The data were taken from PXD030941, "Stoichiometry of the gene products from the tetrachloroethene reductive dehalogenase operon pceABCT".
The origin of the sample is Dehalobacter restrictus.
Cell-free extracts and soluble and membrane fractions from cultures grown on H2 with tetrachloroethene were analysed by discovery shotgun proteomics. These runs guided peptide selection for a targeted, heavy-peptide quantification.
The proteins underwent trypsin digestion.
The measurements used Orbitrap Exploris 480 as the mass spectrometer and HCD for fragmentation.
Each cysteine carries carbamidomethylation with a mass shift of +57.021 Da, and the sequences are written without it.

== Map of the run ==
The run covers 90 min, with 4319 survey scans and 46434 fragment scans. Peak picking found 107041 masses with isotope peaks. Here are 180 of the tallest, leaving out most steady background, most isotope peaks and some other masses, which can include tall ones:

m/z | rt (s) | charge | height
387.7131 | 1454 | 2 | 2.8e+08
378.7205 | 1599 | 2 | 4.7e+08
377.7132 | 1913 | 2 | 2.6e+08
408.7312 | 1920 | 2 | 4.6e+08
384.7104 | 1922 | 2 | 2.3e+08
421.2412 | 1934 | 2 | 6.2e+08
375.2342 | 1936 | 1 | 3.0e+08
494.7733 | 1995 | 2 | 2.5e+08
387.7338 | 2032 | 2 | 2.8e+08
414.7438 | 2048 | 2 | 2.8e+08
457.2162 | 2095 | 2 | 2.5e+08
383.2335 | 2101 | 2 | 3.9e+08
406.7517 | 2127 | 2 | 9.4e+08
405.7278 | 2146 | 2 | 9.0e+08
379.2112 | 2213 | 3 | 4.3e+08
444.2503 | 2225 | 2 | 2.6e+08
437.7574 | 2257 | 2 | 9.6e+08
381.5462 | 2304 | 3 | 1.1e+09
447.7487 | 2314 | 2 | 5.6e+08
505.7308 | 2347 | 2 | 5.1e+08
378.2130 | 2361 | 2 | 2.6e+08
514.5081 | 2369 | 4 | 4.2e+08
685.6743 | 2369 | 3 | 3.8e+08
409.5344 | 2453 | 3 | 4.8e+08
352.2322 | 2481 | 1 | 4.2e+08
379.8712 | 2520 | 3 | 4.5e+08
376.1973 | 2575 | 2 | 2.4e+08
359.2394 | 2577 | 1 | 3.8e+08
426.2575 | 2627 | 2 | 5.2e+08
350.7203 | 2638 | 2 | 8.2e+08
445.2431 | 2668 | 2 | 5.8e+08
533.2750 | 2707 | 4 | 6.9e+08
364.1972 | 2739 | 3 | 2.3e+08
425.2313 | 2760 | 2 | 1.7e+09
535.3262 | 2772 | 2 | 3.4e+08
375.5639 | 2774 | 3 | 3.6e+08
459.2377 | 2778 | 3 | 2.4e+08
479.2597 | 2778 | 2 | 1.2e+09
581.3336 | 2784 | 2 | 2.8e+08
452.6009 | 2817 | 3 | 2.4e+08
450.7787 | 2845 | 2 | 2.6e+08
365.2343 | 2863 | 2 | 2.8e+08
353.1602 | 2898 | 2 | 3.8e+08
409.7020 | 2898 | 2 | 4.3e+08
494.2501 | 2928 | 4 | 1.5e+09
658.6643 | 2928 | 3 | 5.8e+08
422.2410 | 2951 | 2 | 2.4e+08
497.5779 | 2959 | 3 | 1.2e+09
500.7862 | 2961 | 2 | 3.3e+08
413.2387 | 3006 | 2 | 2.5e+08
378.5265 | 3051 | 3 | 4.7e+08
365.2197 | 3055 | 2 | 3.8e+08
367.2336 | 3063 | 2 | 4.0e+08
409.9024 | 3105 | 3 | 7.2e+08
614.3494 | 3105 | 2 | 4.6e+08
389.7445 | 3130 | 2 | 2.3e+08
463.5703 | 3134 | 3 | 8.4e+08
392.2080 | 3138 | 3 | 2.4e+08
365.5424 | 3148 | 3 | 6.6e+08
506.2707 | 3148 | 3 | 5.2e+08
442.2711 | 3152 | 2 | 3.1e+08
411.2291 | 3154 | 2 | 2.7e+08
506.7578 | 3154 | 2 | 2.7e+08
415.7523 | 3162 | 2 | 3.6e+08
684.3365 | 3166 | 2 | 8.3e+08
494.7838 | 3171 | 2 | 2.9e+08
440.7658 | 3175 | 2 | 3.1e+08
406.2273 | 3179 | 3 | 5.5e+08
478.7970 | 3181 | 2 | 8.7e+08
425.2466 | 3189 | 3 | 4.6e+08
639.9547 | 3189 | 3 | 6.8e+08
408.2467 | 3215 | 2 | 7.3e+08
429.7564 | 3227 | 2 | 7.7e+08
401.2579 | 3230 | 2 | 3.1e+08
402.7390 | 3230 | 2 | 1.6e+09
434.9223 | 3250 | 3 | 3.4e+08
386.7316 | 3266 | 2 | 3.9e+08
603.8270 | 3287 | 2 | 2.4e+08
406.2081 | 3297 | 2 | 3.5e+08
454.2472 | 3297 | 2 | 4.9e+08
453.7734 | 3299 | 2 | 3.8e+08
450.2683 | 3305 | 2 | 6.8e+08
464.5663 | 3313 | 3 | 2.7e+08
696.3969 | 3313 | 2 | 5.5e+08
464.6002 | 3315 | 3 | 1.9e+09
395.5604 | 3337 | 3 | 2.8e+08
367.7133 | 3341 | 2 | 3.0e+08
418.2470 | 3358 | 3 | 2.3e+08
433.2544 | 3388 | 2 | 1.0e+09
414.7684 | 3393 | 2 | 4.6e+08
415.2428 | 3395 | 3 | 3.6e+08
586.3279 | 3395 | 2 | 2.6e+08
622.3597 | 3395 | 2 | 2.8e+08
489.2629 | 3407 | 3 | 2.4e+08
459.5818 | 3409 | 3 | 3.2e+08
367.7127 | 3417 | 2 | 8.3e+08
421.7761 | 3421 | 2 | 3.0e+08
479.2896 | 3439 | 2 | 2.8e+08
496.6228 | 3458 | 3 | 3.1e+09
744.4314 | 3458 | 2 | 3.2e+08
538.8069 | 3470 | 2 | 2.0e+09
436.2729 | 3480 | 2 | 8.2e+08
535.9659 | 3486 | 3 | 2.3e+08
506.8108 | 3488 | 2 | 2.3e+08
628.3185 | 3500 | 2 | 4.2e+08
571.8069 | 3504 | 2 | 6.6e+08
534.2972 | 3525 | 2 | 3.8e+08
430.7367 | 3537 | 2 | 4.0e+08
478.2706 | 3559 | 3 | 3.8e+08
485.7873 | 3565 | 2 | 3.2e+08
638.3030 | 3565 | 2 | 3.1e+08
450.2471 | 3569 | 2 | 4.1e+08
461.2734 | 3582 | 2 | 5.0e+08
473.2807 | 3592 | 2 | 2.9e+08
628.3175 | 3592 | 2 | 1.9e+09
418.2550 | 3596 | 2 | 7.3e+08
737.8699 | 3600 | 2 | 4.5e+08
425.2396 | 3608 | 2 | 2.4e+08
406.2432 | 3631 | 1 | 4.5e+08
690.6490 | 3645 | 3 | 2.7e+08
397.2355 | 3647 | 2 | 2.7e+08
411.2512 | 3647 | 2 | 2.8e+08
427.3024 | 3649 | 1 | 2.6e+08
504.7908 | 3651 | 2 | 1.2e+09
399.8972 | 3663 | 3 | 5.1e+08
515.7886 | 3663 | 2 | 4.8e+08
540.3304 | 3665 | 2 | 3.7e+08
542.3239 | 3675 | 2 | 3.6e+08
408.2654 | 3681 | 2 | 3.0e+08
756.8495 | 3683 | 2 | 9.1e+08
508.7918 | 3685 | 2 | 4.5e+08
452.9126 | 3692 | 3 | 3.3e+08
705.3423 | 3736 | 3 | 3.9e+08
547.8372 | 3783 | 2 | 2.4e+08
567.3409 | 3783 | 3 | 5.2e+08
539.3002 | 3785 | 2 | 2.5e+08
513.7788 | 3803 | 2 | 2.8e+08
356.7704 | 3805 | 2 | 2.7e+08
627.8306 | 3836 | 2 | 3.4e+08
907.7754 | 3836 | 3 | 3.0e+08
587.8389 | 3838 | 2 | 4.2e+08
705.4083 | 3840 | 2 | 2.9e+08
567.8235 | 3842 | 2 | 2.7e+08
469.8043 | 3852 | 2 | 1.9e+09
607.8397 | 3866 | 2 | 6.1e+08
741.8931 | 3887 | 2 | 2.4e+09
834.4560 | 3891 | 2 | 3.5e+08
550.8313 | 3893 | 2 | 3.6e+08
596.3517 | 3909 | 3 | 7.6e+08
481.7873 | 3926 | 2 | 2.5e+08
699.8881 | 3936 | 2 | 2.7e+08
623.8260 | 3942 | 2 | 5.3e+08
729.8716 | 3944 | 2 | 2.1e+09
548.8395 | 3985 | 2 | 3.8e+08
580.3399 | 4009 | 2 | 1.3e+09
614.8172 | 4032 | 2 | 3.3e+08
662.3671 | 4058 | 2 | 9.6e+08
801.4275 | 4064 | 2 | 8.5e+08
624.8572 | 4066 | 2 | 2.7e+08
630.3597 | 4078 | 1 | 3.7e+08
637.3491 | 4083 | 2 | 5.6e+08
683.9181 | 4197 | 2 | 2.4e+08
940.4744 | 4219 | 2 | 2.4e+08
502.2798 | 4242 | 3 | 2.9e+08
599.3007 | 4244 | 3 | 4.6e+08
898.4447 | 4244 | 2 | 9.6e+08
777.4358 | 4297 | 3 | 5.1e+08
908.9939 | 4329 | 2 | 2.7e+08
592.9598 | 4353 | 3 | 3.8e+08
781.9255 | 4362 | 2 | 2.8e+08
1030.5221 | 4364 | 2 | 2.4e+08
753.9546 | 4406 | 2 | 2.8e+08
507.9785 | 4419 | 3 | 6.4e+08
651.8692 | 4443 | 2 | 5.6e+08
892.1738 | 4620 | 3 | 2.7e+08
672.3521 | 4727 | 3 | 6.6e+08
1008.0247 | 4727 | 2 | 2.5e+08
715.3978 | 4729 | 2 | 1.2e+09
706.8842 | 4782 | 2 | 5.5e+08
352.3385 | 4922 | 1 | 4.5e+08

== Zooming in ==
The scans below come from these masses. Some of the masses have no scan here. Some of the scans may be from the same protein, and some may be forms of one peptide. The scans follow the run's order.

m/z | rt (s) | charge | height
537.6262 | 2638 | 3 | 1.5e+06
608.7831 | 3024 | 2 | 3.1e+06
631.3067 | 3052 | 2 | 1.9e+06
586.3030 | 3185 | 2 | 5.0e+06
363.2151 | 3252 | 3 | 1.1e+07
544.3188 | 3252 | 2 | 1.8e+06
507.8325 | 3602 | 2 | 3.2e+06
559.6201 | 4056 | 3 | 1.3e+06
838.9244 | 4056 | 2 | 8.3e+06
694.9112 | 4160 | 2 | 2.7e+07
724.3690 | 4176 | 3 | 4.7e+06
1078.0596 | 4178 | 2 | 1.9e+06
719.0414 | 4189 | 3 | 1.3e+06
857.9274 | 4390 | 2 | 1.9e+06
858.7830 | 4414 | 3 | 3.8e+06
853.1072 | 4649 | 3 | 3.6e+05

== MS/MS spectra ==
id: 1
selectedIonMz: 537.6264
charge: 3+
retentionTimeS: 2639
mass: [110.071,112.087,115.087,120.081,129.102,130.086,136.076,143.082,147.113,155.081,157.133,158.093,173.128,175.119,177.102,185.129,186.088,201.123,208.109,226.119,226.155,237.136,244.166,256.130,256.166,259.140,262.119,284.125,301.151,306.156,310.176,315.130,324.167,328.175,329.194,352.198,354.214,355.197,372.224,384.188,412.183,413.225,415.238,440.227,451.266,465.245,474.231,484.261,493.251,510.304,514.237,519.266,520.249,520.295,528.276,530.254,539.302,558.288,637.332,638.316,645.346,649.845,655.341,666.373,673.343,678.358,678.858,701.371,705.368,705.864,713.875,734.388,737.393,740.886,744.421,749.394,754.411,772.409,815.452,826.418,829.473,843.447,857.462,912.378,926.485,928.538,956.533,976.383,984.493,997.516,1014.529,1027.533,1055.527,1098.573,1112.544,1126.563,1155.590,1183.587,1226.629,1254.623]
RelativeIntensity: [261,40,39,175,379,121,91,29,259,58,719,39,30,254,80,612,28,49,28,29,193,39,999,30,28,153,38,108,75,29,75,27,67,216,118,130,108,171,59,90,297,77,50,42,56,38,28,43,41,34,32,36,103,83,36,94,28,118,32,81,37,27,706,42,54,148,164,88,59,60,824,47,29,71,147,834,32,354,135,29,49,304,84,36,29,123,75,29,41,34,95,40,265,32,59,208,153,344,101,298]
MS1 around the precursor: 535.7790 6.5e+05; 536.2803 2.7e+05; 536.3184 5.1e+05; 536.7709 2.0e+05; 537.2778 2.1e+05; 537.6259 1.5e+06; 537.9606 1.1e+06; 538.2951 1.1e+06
Assigned peaks: y1 +K (147.113), y2 +P (244.166), y3 +Q (372.224), y5 +GE (558.288), y6 +P (655.341), y6^2+ (328.175), y7 +V (754.411), y9 +PY (1014.529), y11^2+ +QR (649.845), y12^2+ +G (678.358), y13^2+ +A (713.875), y14^2+ +A (749.394), b2 +IA (185.129), b3 +A (256.166), b8 (857.462), b9 +V (956.533), y1-H2O (129.102), y1-NH3 (130.086), y2-H2O (226.155), y3-H2O (354.214), y3-NH3 (355.197), y6-H2O (637.332), y6-NH3 (638.316), y13-NH3^2+ (705.368), y14-NH3^2+ (740.886), a2 (157.133), a8 (829.473), a9 (928.538), AA-CO internal (115.087), AA internal (143.082), PG internal (155.081), GQ-CO internal (158.093), GQ internal (186.088), QP internal (226.119), PGE internal (284.125), GEQ internal (315.130), PGEQ internal (412.183), AGQR internal (413.225), imm(R-NH3) (112.087), imm(Y) (136.076), y12^2+ M+1 (678.858), y13-NH3^2+ M+1 (705.864)
Candidate: IAAGQRPYVPGEQPK [firm, 99%]
Protein: Histidinol-phosphate aminotransferase (hisC, A0A857DL32)

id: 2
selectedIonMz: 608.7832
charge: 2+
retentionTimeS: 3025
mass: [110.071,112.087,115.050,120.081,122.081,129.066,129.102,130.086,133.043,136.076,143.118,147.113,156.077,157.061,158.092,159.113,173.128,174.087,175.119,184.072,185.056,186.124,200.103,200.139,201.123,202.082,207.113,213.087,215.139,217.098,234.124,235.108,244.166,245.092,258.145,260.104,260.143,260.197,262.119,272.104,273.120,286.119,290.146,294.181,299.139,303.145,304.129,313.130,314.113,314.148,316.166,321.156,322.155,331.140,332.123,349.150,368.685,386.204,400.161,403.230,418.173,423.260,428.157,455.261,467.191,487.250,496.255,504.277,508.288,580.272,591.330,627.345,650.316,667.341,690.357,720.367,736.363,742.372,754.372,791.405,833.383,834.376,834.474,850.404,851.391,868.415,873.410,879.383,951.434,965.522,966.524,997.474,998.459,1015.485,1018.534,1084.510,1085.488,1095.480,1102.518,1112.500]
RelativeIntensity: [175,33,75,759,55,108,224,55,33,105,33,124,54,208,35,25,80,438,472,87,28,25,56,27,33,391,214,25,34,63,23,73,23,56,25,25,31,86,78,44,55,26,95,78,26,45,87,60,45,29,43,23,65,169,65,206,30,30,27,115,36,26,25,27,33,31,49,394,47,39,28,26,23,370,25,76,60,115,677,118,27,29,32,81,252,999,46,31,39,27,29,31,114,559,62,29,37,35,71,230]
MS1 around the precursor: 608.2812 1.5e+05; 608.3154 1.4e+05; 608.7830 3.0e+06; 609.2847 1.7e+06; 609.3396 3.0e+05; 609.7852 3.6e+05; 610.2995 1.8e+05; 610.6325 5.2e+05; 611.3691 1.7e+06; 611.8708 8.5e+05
Assigned peaks: y1 +R (175.119), y2 +D (290.146), y3 +L (403.230), y4 +T (504.277), y5 +Y (667.341), y6 +S (754.372), y7 +N (868.415), y8 +F (1015.485), y9 +S (1102.518), b2 +NS (202.082), b3 +F (349.150), y1-NH3 (158.092), y2-NH3 (273.120), y3-NH3 (386.204), y4-NH3 (487.250), y5-NH3 (650.316), y6-H2O (736.363), y6-H2O^2+ (368.685), y7-H2O (850.404), y7-NH3 (851.391), y8-H2O (997.474), y8-NH3 (998.459), y9-H2O (1084.510), y9-NH3 (1085.488), b2-H2O (184.072), b2-NH3 (185.056), b3-H2O (331.140), b3-NH3 (332.123), a2 (174.087), a3 (321.156), SF-CO internal (207.113), TL internal (215.139), SF-H2O internal (217.098), FN-CO internal (234.124), SF internal (235.108), FN internal (262.119), imm(R-NH3) (112.087), imm(F) (120.081), imm(Y) (136.076)
Candidate: NSFNSYTLDR [firm, 99%]
Protein: Histidinol-phosphate aminotransferase (hisC, A0A857DL32)

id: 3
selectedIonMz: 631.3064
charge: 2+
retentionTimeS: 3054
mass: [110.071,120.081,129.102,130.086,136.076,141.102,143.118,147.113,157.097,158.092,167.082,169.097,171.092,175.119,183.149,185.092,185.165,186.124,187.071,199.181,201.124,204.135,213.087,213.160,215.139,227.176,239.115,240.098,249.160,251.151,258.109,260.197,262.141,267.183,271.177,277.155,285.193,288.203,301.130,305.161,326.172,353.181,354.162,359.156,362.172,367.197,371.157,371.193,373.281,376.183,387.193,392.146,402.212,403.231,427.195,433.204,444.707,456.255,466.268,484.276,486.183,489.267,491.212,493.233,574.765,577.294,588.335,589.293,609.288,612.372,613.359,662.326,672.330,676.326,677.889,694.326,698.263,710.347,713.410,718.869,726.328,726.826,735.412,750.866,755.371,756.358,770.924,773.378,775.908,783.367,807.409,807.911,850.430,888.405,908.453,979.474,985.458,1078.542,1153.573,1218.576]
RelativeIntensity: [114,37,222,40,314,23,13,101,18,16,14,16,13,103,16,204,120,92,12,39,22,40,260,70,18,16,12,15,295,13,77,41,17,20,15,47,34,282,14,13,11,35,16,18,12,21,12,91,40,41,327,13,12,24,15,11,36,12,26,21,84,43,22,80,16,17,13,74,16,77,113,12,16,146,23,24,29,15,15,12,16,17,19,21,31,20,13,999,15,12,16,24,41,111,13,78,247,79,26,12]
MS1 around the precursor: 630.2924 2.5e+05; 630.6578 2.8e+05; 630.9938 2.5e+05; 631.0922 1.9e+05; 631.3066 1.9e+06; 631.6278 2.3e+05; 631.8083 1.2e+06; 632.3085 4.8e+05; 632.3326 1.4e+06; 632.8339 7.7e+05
Assigned peaks: y1 +R (175.119), y2 +L (288.203), y3 +D (403.231), y5 +GE (589.293), y6 +S (676.326), y7 +P (773.378), y7^2+ (387.193), y8 +D (888.405), y8^2+ (444.707), y9 +P (985.458), y9^2+ (493.233), y10^2+ +Y (574.765), b2 +LY (277.155), y1-NH3 (158.092), y2-NH3 (271.177), y7-H2O (755.371), y7-NH3 (756.358), a2 (249.160), PS-CO internal (157.097), PS-H2O internal (167.082), PS internal (185.092), GE internal (187.071), PD internal (213.087), PSGE internal (371.157), PSGED internal (486.183), imm(Y) (136.076)
Candidate: LYPDPSGEDLR [firm, 99%]
Protein: Histidinol-phosphate aminotransferase (hisC, A0A857DL32)

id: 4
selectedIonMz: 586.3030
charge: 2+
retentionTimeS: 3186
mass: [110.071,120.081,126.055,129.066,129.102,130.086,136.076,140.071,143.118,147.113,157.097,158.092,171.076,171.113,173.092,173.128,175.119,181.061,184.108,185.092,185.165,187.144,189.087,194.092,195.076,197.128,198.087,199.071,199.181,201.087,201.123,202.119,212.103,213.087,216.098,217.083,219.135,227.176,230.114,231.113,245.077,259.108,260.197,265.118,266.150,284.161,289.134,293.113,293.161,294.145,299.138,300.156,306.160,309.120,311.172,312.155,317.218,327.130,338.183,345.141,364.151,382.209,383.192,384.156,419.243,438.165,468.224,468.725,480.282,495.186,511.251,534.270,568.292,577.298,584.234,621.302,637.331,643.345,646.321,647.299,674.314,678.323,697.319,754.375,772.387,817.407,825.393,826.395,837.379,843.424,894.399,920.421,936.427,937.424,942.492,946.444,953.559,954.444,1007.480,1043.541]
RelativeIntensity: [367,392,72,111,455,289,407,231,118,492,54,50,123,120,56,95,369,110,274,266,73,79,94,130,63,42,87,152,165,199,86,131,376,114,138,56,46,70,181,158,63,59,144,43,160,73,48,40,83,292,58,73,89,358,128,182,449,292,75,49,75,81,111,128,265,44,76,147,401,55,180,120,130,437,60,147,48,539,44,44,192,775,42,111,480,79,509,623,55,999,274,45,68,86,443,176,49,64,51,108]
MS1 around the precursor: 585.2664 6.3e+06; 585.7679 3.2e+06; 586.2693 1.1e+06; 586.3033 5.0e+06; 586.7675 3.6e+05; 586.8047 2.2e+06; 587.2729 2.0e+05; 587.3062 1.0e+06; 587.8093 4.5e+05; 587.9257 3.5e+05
Assigned peaks: y1 +K (147.113), y2 +L (260.197), y3 +G (317.218), y4 +Y (480.282), y5 +Y (643.345), y6 +E (772.387), y7 +A (843.424), y8 +V (942.492), y9 +T (1043.541), b2 +QT (230.114), y1-H2O (129.102), y1-NH3 (130.086), y6-H2O (754.375), y7-NH3 (826.395), b2-H2O (212.103), b2-NH3 (213.087), b3-H2O (311.172), b3-NH3 (312.155), b4-H2O (382.209), b4-NH3 (383.192), b5-H2O (511.251), b6-H2O (674.314), b7-H2O (837.379), b8-H2O (894.399), b9-H2O (1007.480), a2 (202.119), prec-H2O^2+ (577.298), VA-CO internal (143.118), VA internal (171.113), AE-CO internal (173.092), TV-CO internal (173.128), AE internal (201.087), TV internal (201.123), EY-CO internal (265.118), EY internal (293.113), VAE internal (300.156), AEY internal (364.151), YYG internal (384.156), imm(Y) (136.076)
Candidate: QTVAEYYGLK [firm, 99%]
Protein: Histidinol-phosphate aminotransferase (hisC, A0A857DL32)
Likely interfering peptide: ESQFGSDLMR (2+), giving y1 (175.119), b2 (217.083), y2 (306.160), b3 (345.141), y3 (419.243), y4 (534.270), y5 (621.302), y6 (678.323), y7 (825.393)

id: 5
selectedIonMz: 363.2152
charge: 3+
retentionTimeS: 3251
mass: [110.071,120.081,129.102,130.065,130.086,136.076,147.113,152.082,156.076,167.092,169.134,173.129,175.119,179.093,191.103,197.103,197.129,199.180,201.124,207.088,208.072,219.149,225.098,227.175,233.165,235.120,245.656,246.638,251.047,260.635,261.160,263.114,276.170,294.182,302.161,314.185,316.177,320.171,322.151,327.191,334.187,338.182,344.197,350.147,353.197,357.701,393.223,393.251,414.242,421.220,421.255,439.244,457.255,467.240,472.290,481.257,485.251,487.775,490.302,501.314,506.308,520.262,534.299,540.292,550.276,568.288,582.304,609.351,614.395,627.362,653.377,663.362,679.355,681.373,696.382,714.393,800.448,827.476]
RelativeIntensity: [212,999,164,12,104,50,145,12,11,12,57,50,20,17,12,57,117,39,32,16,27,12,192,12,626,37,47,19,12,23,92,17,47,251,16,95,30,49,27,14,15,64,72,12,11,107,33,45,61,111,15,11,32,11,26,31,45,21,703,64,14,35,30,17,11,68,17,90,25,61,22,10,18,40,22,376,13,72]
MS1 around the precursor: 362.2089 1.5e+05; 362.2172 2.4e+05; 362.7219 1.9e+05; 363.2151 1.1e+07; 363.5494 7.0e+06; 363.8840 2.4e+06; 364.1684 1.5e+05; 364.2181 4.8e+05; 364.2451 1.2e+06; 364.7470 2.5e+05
Assigned peaks: y1 +K (147.113), y2 +F (294.182), y3 +V (393.251), y3^2+ (197.129), y4 +P (490.302), y4^2+ (245.656), y5 +H (627.362), y5^2+ (314.185), y6 +S (714.393), y6^2+ (357.701), y7 +I (827.476), y7^2+ (414.242), y8^2+ +F (487.775), b2 +IF (261.160), y1-H2O (129.102), y1-NH3 (130.086), y2-H2O (276.170), y4-H2O (472.290), y6-H2O (696.382), a2 (233.165), IS-CO internal (173.129), SH-CO internal (197.103), IS internal (201.124), SH-H2O internal (207.088), SH internal (225.098), HP internal (235.120), ISH-H2O internal (320.171), SHP internal (322.151), HPV internal (334.187), ISH internal (338.182), PVF internal (344.197), SHPV internal (421.220), HPVF internal (481.257), FISH internal (485.251), imm(H) (110.071), imm(F) (120.081)
Candidate: IFISHPVFK [firm, 99%]
Protein: Histidinol-phosphate aminotransferase (hisC, A0A857DL32)

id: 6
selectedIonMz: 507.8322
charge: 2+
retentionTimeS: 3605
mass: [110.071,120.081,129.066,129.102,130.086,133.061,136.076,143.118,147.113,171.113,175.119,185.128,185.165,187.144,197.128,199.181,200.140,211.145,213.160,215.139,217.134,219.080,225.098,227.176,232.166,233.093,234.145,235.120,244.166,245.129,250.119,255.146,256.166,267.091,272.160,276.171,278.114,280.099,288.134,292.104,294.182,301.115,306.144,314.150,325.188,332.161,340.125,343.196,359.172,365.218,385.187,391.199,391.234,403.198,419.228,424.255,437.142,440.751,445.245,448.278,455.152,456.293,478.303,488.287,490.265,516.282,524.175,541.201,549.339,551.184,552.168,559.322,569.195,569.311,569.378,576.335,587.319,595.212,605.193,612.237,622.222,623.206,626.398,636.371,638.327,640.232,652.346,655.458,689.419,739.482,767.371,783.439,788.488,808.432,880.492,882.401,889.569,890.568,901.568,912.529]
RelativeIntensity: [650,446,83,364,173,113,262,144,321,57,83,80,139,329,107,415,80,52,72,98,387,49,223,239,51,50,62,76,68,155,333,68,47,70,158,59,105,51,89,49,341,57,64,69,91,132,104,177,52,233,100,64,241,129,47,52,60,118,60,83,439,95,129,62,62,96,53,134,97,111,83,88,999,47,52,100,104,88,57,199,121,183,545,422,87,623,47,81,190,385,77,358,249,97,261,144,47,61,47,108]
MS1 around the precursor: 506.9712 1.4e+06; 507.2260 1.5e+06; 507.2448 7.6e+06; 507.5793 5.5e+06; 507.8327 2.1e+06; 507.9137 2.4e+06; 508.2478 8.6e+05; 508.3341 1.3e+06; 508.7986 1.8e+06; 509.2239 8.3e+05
Assigned peaks: y1 +K (147.113), y2 +S (234.145), y4 +TL (448.278), y5 +Q (576.335), y6 +I (689.419), y7 +V (788.488), y8 +L (901.568), b2 +LL (227.176), y1-H2O (129.102), y1-NH3 (130.086), a2 (199.181)
Candidate: LLVIQTLSK [good, 90%]
Protein: Histidinol-phosphate aminotransferase (hisC, A0A857DL32)

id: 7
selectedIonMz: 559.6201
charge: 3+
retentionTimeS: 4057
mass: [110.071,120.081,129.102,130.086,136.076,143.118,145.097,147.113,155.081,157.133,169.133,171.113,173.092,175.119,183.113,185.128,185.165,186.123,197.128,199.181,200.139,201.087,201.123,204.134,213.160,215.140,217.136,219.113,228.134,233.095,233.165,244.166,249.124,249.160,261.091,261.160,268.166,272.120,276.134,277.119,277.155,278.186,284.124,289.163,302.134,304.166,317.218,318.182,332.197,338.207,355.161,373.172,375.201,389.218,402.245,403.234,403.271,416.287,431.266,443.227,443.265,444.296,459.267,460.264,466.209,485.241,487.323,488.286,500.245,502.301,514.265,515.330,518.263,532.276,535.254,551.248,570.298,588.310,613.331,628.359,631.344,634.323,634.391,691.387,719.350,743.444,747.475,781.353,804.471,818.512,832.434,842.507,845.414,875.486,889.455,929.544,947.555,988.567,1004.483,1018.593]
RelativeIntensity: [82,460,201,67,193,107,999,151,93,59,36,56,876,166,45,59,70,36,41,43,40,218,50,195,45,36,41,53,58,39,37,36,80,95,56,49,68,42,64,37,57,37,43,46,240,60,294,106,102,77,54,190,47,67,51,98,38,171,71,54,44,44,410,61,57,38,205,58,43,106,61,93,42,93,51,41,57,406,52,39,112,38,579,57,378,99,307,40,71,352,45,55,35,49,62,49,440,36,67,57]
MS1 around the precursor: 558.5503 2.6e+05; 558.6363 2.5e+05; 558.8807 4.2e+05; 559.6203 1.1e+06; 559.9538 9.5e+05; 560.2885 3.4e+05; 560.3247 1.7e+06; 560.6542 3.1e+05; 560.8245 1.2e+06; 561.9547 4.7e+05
Assigned peaks: y1 +R (175.119), y2 +N (289.163), y3 +L (402.245), y4 +G (459.267), y5 +E (588.310), y6 +M (719.350), y7 +L (832.434), y8 +G (889.455), y9 +D (1004.483), b3 +VGF (304.166), b4 +A (375.201), b5 +L (488.286), b9 (845.414), y5-H2O (570.298), a2 (129.102), GFA internal (276.134), FAL internal (332.197), GFAL internal (389.218), imm(F) (120.081)
Candidate: VGFALGQDGLMEGLNR [firm, 99%]
Protein: Histidinol-phosphate aminotransferase (hisC, A0A857DL32)
Likely interfering peptide: TAEAIFAVLGK (2+), giving y1 (147.113), b2 (173.092), y2 (204.134), b3 (302.134), y3 (317.218), b4 (373.172), y4 (416.287), y5 (487.323), y6 (634.391), y7 (747.475), y8 (818.512), y9 (947.555), y10 (1018.593)

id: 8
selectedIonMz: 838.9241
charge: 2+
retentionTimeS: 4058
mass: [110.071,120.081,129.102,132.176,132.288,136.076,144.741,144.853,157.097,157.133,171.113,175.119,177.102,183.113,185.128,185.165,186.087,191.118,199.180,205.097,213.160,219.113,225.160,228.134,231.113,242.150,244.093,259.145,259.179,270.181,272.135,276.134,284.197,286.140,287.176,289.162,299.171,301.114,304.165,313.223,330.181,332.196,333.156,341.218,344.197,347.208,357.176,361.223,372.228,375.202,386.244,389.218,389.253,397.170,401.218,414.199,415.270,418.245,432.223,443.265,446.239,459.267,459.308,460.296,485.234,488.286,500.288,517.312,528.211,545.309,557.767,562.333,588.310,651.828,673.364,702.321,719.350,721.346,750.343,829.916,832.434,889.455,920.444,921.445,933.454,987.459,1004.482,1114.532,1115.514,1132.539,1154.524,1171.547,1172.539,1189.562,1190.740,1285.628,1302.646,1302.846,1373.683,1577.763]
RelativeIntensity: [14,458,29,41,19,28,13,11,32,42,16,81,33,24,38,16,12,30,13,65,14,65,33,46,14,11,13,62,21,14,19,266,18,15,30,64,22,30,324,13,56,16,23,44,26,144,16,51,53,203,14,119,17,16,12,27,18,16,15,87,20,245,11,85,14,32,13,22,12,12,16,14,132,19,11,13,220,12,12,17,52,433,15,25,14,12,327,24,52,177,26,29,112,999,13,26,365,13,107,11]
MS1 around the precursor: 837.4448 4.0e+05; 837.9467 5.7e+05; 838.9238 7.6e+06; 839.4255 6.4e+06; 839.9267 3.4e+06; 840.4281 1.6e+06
Same neutral mass as scan 7, at another charge and at about the same time. Shared peaks include scan 7's y1, y2, y4, y5, y6, y7, y8 and y9.
Assigned peaks: y1 +R (175.119), y2 +N (289.162), y4 +GL (459.267), y5 +E (588.310), y6 +M (719.350), y7 +L (832.434), y8 +G (889.455), y9 +D (1004.482), y10 +Q (1132.539), y11 +G (1189.562), y12 +L (1302.646), y12^2+ (651.828), y13 +A (1373.683), y15 +GF (1577.763), b2 +VG (157.097), b3 +F (304.165), b4 +A (375.202), b5 +L (488.286), b6 +G (545.309), b7 +Q (673.364), y2-NH3 (272.135), y6-NH3 (702.321), y9-NH3 (987.459), y10-H2O (1114.532), y10-NH3 (1115.514), y10-H2O^2+ (557.767), y11-H2O (1171.547), y11-NH3 (1172.539), y12-NH3 (1285.628), a2 (129.102), a4 (347.208), a6 (517.312), prec-H2O^2+ (829.916), AL-CO internal (157.133), LG internal (171.113), GF-CO internal (177.102), AL internal (185.128), GQ internal (186.087), FA-CO internal (191.118), GF internal (205.097), FA internal (219.113), LN internal (228.134), ALG internal (242.150), QD internal (244.093), GFA internal (276.134), DGL internal (286.140), LGQ internal (299.171), GQD internal (301.114), FAL internal (332.196), GFAL internal (389.218), LGQD internal (414.199), imm(F) (120.081)
Candidate: VGFALGQDGLMEGLNR [firm, 99%]
Protein: Histidinol-phosphate aminotransferase (hisC, A0A857DL32)

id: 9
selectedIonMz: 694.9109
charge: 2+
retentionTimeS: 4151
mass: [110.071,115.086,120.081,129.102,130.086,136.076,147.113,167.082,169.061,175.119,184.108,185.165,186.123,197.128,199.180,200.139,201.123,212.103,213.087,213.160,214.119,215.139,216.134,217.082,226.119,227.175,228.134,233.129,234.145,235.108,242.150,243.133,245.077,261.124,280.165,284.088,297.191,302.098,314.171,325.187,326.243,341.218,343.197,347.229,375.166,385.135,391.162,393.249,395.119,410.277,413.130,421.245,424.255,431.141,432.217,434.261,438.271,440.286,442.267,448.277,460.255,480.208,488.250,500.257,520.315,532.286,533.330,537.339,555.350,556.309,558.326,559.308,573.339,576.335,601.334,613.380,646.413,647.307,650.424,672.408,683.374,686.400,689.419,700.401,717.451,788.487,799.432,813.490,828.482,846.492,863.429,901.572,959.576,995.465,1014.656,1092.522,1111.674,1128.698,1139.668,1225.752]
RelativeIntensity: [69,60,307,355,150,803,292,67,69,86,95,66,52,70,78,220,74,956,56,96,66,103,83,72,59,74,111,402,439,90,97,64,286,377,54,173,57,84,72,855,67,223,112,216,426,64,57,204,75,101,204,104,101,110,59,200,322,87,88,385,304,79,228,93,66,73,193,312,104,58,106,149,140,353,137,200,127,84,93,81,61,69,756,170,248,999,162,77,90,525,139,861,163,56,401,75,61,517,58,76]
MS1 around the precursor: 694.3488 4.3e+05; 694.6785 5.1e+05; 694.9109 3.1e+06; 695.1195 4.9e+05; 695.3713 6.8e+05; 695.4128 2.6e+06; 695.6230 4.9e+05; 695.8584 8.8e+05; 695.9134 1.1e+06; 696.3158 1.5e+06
Compared with scan 6, this peptide measures about 374.16 Da heavier. Shared peaks include that scan's y1, y2, y4, y5, y6, y7 and y8. Moved by the same mass: that scan's b2 to 601.334 (b5 here).
Assigned peaks: y1 +K (147.113), y2 +S (234.145), y3 +L (347.229), y4 +T (448.277), y5 +Q (576.335), y6 +I (689.419), y7 +V (788.487), y8 +L (901.572), y9 +L (1014.656), y10 +N (1128.698), y11 +P (1225.752), y11^2+ (613.380), b2 +YP (261.124), b3 +N (375.166), b4 +L (488.250), b5 +L (601.334), b6 +V (700.401), b7 +I (813.490), y1-H2O (129.102), y1-NH3 (130.086), y2-H2O (216.134), y5-H2O (558.326), y5-NH3 (559.308), y10-NH3 (1111.674), b6-NH3 (683.374), a2 (233.129), a4 (460.255), a5 (573.339), a6 (672.408), prec-NH3^2+ (686.400), PN-CO internal (184.108), LV-CO internal (185.165), TL-H2O internal (197.128), LL-CO internal (199.180), NL-CO internal (200.139), LS internal (201.123), PN internal (212.103), LV internal (213.160), TL internal (215.139), LL internal (227.175), NL internal (228.134), IQ internal (242.150), PNL internal (325.187), LLV internal (326.243), NLL internal (341.218), IQT internal (343.197), PNLL internal (438.271), NLLV internal (440.286), VIQT internal (442.267), PNLLV internal (537.339), PNLLVI internal (650.424), imm(Y) (136.076)
Candidate: YPNLLVIQTLSK [firm, 99%]
Protein: Histidinol-phosphate aminotransferase (hisC, A0A857DL32)

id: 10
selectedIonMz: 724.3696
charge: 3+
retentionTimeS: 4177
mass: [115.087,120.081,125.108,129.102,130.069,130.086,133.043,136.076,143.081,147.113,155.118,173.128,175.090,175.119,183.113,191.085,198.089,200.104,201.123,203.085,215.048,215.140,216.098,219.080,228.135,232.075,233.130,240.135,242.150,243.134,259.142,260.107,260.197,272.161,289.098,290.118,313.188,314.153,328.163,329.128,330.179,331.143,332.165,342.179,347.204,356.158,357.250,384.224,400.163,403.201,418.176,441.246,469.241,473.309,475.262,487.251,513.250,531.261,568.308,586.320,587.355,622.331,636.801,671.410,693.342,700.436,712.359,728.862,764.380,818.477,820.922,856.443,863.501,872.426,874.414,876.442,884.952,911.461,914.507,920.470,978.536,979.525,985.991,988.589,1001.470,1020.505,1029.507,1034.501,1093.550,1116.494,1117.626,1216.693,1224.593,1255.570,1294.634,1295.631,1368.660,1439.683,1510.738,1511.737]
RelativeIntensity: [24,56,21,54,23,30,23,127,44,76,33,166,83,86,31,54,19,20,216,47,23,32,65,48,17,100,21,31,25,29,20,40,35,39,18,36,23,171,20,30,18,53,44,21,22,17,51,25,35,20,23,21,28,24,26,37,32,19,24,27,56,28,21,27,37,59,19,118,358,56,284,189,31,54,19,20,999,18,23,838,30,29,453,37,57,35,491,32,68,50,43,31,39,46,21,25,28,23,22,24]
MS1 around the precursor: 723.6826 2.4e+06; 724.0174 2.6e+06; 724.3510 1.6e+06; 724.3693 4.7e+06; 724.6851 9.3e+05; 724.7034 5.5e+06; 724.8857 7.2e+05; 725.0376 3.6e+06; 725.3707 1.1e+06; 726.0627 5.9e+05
Assigned peaks: y1 +R (175.119), y3 +AT (347.204), y4 +Q (475.262), y5 +F (622.331), y7 +SY (872.426), y8 +E (1001.470), y9 +D (1116.494), y10^2+ +R (636.801), y11^2+ +I (693.342), y12^2+ +A (728.862), y13^2+ +A (764.380), y14^2+ +I (820.922), y15^2+ +A (856.443), y16^2+ +G (884.952), y17^2+ +A (920.470), y18^2+ +M (985.991), y19^2+ +S (1029.507), b2 +LS (201.123), b3 +M (332.165), b4 +A (403.201), b6 +GA (531.261), y2-NH3 (259.142), y3-NH3 (330.179), y10-NH3 (1255.570), y11-NH3 (1368.660), y12-NH3 (1439.683), y13-NH3 (1510.738), y16-NH3^2+ (876.442), y17-H2O^2+ (911.461), y19-H2O^2+ (1020.505), b2-H2O (183.113), b3-H2O (314.153), b6-H2O (513.250), a2 (173.128), AA-CO internal (115.087), AA internal (143.081), MA-CO internal (175.090), SM-CO internal (191.085), QA internal (200.104), MA internal (203.085), SM internal (219.080), GAI internal (242.150), MAG internal (260.107), SMA internal (290.118), AGAI internal (313.188), MAGA internal (331.143), imm(F) (120.081), imm(Y) (136.076), y13-NH3 M+1 (1511.737)
Candidate: LSMAGAIAAIRDESYFQATR [firm, 99%]
Protein: Histidinol-phosphate aminotransferase (hisC, A0A857DL32)
Likely interfering peptide: SQTGLVGCAAMDDYLNNVIK (3+), giving y1 (147.113), b2 (216.098), y2 (260.197), y4 (473.309), b5 (487.251), b6 (586.320), y5 (587.355), y6 (700.436), y7 (863.501), b9 (874.414), y9 (1093.550), y10 (1224.593), y11 (1295.631)

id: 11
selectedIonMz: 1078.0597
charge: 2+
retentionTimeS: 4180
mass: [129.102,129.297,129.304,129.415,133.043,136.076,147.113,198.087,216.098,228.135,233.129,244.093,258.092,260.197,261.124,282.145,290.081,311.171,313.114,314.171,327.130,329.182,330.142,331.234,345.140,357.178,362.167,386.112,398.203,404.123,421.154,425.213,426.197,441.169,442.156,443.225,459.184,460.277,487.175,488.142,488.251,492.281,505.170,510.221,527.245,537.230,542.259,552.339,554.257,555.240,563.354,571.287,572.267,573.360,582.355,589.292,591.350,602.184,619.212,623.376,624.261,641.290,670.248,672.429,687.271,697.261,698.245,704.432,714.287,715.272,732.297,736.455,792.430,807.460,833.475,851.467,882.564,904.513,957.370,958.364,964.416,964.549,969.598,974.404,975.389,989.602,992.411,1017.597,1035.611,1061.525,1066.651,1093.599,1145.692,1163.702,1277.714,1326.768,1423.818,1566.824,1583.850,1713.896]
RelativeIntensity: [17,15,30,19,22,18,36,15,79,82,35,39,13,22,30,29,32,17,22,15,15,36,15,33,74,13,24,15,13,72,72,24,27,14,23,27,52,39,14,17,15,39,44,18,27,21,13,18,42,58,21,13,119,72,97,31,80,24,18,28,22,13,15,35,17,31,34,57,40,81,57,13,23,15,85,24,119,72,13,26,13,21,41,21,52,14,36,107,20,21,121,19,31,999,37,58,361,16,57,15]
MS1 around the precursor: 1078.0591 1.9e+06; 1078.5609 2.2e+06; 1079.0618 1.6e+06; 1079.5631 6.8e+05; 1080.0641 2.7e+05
Assigned peaks: y1 +K (147.113), y2 +I (260.197), y3 +A (331.234), y4 +E (460.277), y5 +L (573.360), y6 +V (672.429), y8 +PL (882.564), y9 +S (969.598), y10 +P (1066.651), y11 +P (1163.702), y11^2+ (582.355), y12 +Y (1326.768), y13 +P (1423.818), y14 +C (1583.850), y14^2+ (792.430), b2 +LN (228.135), b3 +T (329.182), b4 +N (443.225), b5 +E (572.267), b6 +C (732.297), b8 +PY (992.411), y1-H2O (129.102), y11-H2O (1145.692), y14-NH3 (1566.824), b3-H2O (311.171), b4-H2O (425.213), b4-NH3 (426.197), b5-H2O (554.257), b5-NH3 (555.240), b6-H2O (714.287), b6-NH3 (715.272), b8-H2O (974.404), b8-NH3 (975.389), a8 (964.416), NT-H2O internal (198.087), NT internal (216.098), PY-CO internal (233.129), NE internal (244.093), CP internal (258.092), PY internal (261.124), PPS internal (282.145), EC internal (290.081), LEA internal (314.171), TNE-H2O internal (327.130), NTN internal (330.142), TNE internal (345.140), NEC-H2O internal (386.112), NEC internal (404.123), CPY internal (421.154), NTNE internal (459.184), PPSPL internal (492.281), TNEC internal (505.170), PYPPS internal (542.259), PLVLE internal (552.339), PPSPLV internal (591.350), PLVLEA internal (623.376), imm(C(cam)) (133.043), imm(Y) (136.076)
Candidate: LNTNECPYPPSPLVLEAIK [firm, 99%]
Protein: Histidinol-phosphate aminotransferase (hisC, A0A857DL32)

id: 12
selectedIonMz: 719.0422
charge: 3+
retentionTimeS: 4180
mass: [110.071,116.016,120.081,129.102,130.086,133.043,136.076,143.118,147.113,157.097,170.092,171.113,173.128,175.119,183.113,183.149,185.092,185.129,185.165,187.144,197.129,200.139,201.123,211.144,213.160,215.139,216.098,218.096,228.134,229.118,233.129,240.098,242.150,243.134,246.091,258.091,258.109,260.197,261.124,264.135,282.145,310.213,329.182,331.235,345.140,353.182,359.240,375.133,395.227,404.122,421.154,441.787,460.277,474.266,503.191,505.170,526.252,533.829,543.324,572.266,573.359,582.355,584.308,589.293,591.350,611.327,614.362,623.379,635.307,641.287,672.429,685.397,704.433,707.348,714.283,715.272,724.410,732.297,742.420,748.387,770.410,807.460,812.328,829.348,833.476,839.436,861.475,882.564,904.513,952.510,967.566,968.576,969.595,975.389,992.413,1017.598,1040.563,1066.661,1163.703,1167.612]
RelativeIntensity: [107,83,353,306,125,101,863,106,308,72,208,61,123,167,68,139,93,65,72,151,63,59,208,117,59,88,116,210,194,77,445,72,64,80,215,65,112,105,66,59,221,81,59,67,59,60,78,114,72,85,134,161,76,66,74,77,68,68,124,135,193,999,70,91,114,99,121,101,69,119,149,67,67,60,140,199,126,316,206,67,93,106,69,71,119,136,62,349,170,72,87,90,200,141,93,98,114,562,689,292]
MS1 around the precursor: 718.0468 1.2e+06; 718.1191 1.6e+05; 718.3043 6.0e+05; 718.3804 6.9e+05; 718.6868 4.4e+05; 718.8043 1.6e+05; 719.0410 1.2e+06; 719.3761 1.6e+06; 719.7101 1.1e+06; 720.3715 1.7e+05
Same neutral mass as scan 11, at another charge and at about the same time. Recurring here: scan 11's y4, y5, y6, y8, y9, y10, y11 and y11^2+.
Assigned peaks: y1 +K (147.113), y2 +I (260.197), y3 +A (331.235), y4 +E (460.277), y5 +L (573.359), y6 +V (672.429), y8 +PL (882.564), y8^2+ (441.787), y9 +S (969.595), y10 +P (1066.661), y10^2+ (533.829), y11 +P (1163.703), y11^2+ (582.355), b2 +LN (228.134), b3 +T (329.182), b5 +NE (572.266), b6 +C (732.297), b7 +P (829.348), b8 +Y (992.413), y1-H2O (129.102), y1-NH3 (130.086), b6-H2O (714.283), b6-NH3 (715.272), b7-NH3 (812.328), b8-NH3 (975.389), a2 (200.139), PS-CO internal (157.097), PL-CO internal (183.149), PS internal (185.092), AI internal (185.129), LV-CO internal (185.165), PL internal (211.144), LV internal (213.160), LE-CO internal (215.139), NT internal (216.098), PY-CO internal (233.129), LE internal (243.134), CP internal (258.091), PY internal (261.124), PPS-H2O internal (264.135), PPS internal (282.145), PLV internal (310.213), TNE internal (345.140), PSPL internal (395.227), NEC internal (404.122), CPY internal (421.154), TNEC internal (505.170), PPSPLV internal (591.350), PLVLEA internal (623.379), imm(C(cam)) (133.043), imm(Y) (136.076)
Candidate: LNTNECPYPPSPLVLEAIK [firm, 99%]
Protein: Histidinol-phosphate aminotransferase (hisC, A0A857DL32)

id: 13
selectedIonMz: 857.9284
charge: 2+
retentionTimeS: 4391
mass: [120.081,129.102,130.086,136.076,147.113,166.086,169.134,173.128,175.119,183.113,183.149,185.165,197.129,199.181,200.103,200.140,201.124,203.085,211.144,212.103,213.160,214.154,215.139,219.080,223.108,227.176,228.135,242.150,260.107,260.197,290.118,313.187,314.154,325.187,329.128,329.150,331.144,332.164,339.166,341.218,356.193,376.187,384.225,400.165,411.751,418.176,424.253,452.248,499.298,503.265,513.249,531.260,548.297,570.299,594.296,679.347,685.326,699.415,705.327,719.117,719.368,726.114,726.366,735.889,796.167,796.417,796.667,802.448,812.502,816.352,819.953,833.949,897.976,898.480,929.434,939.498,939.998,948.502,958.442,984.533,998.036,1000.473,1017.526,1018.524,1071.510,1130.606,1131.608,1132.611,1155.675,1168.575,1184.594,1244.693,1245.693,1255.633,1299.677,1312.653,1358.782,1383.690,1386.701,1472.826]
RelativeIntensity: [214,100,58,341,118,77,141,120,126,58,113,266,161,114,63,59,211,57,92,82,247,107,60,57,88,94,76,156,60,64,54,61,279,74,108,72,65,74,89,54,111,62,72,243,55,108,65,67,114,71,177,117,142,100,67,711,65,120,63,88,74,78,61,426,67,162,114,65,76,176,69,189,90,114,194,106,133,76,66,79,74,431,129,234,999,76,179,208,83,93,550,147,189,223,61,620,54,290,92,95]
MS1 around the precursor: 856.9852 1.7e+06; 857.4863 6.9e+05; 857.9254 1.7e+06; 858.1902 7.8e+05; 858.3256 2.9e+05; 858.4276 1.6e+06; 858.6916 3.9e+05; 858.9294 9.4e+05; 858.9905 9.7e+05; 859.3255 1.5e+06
Compared with scan 10, this peptide measures about 456.24 Da lighter. The peaks in common include that scan's b2, b3 and b6. Moved by the same mass: that scan's y5 to 166.086 (y1 here).
Assigned peaks: y1 +F (166.086), y2 +Y (329.150), y6 (816.352), y7 +I (929.434), y8 +A (1000.473), y9 +A (1071.510), y10 +I (1184.594), y11 +A (1255.633), y12 +G (1312.653), y13 +A (1383.690), b2 +LS (201.124), b3 +M (332.164), b6 +AGA (531.260), b13 (1299.677), b14 +S (1386.701), b2-H2O (183.113), b3-H2O (314.154), b6-H2O (513.249), a2 (173.128), a6 (503.265), AGA internal (200.103), GAI internal (242.150), MAG internal (260.107), SMA internal (290.118), AGAI internal (313.187), MAGA internal (331.144), imm(F) (120.081), imm(Y) (136.076)
Candidate: LSMAGAIAAIRDESYF [firm, 99%]
Protein: Histidinol-phosphate aminotransferase (hisC, A0A857DL32)

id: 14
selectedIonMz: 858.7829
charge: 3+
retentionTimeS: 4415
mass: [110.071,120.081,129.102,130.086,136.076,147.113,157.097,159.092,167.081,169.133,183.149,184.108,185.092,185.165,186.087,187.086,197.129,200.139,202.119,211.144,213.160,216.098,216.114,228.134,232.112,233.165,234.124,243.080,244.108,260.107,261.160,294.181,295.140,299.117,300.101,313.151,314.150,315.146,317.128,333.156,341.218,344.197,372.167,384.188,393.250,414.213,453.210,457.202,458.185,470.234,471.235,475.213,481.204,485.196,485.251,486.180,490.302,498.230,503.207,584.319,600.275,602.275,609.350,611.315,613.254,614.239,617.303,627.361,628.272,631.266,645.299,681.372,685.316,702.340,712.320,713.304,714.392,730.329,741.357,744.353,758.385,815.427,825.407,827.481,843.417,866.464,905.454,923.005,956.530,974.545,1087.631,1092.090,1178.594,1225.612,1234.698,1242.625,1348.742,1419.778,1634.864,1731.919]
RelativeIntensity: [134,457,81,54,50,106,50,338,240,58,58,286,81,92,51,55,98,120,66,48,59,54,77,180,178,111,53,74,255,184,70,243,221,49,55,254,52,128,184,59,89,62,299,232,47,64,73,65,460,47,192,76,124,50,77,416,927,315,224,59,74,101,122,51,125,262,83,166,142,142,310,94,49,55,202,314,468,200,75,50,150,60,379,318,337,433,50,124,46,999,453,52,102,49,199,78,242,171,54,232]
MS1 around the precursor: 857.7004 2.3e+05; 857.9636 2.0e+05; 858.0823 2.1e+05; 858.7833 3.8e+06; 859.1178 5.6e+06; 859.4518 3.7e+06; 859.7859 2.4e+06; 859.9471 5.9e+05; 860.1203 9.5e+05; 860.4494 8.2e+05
Relative to scan 5, the neutral mass is about 1486.70 Da heavier. Recurring here: scan 5's y1, y2, y3, y3^2+, y4, y5, y6 and y7.
Assigned peaks: y1 +K (147.113), y2 +F (294.181), y3 +V (393.250), y3^2+ (197.129), y4 +P (490.302), y5 +H (627.361), y6 +S (714.392), y7 +I (827.481), y8 +F (974.545), y9 +I (1087.631), y10 +F (1234.698), y11 +N (1348.742), y12 +A (1419.778), y14 +SQ (1634.864), y15 +P (1731.919), y15^2+ (866.464), y16^2+ +I (923.005), b2 +QM (260.107), b3 +G (317.128), b4 +W (503.207), b5 +Q (631.266), b6 +V (730.329), b7 +I (843.417), y1-H2O (129.102), y1-NH3 (130.086), y8-H2O (956.530), b2-NH3 (243.080), b3-H2O (299.117), b3-NH3 (300.101), b4-H2O (485.196), b4-NH3 (486.180), b5-H2O (613.254), b5-NH3 (614.239), b6-H2O (712.320), b6-NH3 (713.304), b7-H2O (825.407), a2 (232.112), a4 (475.213), a6 (702.340), a7 (815.427), PS-CO internal (157.097), PS-H2O internal (167.081), IP-CO internal (183.149), PS internal (185.092), VI-CO internal (185.165), AN internal (186.087), QV-CO internal (200.139), IP internal (211.144), VI internal (213.160), SQ internal (216.098), GW-CO internal (216.114), QV internal (228.134), FI-CO internal (233.165), GW internal (244.108), FI internal (261.160), PSQ-H2O internal (295.140), PSQ internal (313.151), WQ internal (315.146), ANF internal (333.156), QVI internal (341.218), PVF internal (344.197), GWQ internal (372.167), PSQA internal (384.188), WQV internal (414.213), GWQV internal (471.235), FISH internal (485.251), PSQAN internal (498.230), PSQANF internal (645.299), imm(H) (110.071), imm(F) (120.081), imm(W) (159.092)
Candidate: QMGWQVIPSQANFIFISHPVFK [firm, 99%]
Protein: Histidinol-phosphate aminotransferase (hisC, A0A857DL32)

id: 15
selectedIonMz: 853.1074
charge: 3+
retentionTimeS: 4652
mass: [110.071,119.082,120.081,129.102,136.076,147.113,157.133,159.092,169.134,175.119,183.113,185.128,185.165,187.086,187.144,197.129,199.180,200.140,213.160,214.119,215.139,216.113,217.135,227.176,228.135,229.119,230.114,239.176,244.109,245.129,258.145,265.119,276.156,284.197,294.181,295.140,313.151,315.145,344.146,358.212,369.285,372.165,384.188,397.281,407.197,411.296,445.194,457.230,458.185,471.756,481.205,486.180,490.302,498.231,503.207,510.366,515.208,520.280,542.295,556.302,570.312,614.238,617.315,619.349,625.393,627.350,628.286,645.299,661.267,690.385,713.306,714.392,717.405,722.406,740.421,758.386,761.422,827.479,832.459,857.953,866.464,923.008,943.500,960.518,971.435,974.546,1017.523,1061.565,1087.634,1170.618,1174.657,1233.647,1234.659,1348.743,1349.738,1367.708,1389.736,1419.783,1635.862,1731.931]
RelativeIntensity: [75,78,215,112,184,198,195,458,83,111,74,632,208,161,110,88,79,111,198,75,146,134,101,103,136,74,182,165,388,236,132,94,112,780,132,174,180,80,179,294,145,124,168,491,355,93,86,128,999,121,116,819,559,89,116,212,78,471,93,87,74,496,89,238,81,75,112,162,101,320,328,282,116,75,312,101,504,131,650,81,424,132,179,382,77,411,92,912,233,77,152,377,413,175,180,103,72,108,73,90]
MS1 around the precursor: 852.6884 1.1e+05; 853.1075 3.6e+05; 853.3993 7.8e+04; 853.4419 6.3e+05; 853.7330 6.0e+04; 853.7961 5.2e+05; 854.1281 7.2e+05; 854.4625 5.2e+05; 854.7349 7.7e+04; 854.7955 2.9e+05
Relative to scan 14, the neutral mass is about 17.03 Da lighter. Recurring here: scan 14's y7, y8, y9, y11, y12, y15, y15^2+ and y16^2+. Moved by the same mass: scan 14's b4 to 486.180, b5 to 614.238, b6 to 713.306.
Assigned peaks: y1 +K (147.113), y2 +F (294.181), y3^2+ +V (197.129), y4 +P (490.302), y6 +SH (714.392), y7 +I (827.479), y8 +F (974.546), y9 +I (1087.634), y11 +NF (1348.743), y12 +A (1419.783), y15 +PSQ (1731.931), y15^2+ (866.464), y16^2+ +I (923.008), b4 (486.180), b5 +Q (614.238), b6 +V (713.306), y1-H2O (129.102), y15-NH3^2+ (857.953), a4 (458.185), PSQ-H2O internal (295.140), PSQ internal (313.151), GWQ internal (372.165), PSQA internal (384.188), PSQAN internal (498.231), MGWQ internal (503.207), PSQANF internal (645.299), imm(H) (110.071), imm(F) (120.081), imm(W) (159.092), y11 M+1 (1349.738)
Candidate: [-17.0265]-QMGWQVIPSQANFIFISHPVFK [firm, 99%]
Protein: Histidinol-phosphate aminotransferase (hisC, A0A857DL32)
Likely interfering peptide: IAVLIDDITDTGGTITQAAAVLMEK (3+), giving b2 (185.128), y2 (276.156), b3 (284.197), b4 (397.281), y3 (407.197), b5 (510.366), y4 (520.280), y5 (619.349), b6 (625.393), y6 (690.385), b7 (740.421), y7 (761.422), y8 (832.459), y9 (960.518), y10 (1061.565), b11 (1170.618), y11 (1174.657), y14 (1389.736)

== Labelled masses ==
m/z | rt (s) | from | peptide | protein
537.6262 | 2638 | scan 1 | IAAGQRPYVPGEQPK | hisC
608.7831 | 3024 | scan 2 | NSFNSYTLDR | hisC
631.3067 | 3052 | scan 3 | LYPDPSGEDLR | hisC
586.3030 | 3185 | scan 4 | QTVAEYYGLK | hisC
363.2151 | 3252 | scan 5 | IFISHPVFK | hisC
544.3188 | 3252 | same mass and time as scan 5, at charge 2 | IFISHPVFK | hisC
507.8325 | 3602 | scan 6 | LLVIQTLSK | hisC
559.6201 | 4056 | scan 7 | VGFALGQDGLMEGLNR | hisC
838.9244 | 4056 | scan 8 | VGFALGQDGLMEGLNR | hisC
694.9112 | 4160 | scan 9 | YPNLLVIQTLSK | hisC
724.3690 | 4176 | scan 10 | LSMAGAIAAIRDESYFQATR | hisC
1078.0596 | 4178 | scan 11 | LNTNECPYPPSPLVLEAIK | hisC
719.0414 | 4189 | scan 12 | LNTNECPYPPSPLVLEAIK | hisC
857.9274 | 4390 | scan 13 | LSMAGAIAAIRDESYF | hisC
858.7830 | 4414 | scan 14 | QMGWQVIPSQANFIFISHPVFK | hisC
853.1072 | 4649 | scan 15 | [-17.0265]-QMGWQVIPSQANFIFISHPVFK | hisC

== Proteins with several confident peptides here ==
- Scans 1, 2, 3, 4, 5, 6, 7, 8, 9, 10, 11, 12, 13, 14 and 15: 12 peptides of Histidinol-phosphate aminotransferase (hisC, A0A857DL32). These scans cover residues 43-57, 64-82, 91-111, 234-245, 254-269, 272-301 and 317-338 of its 387 residues.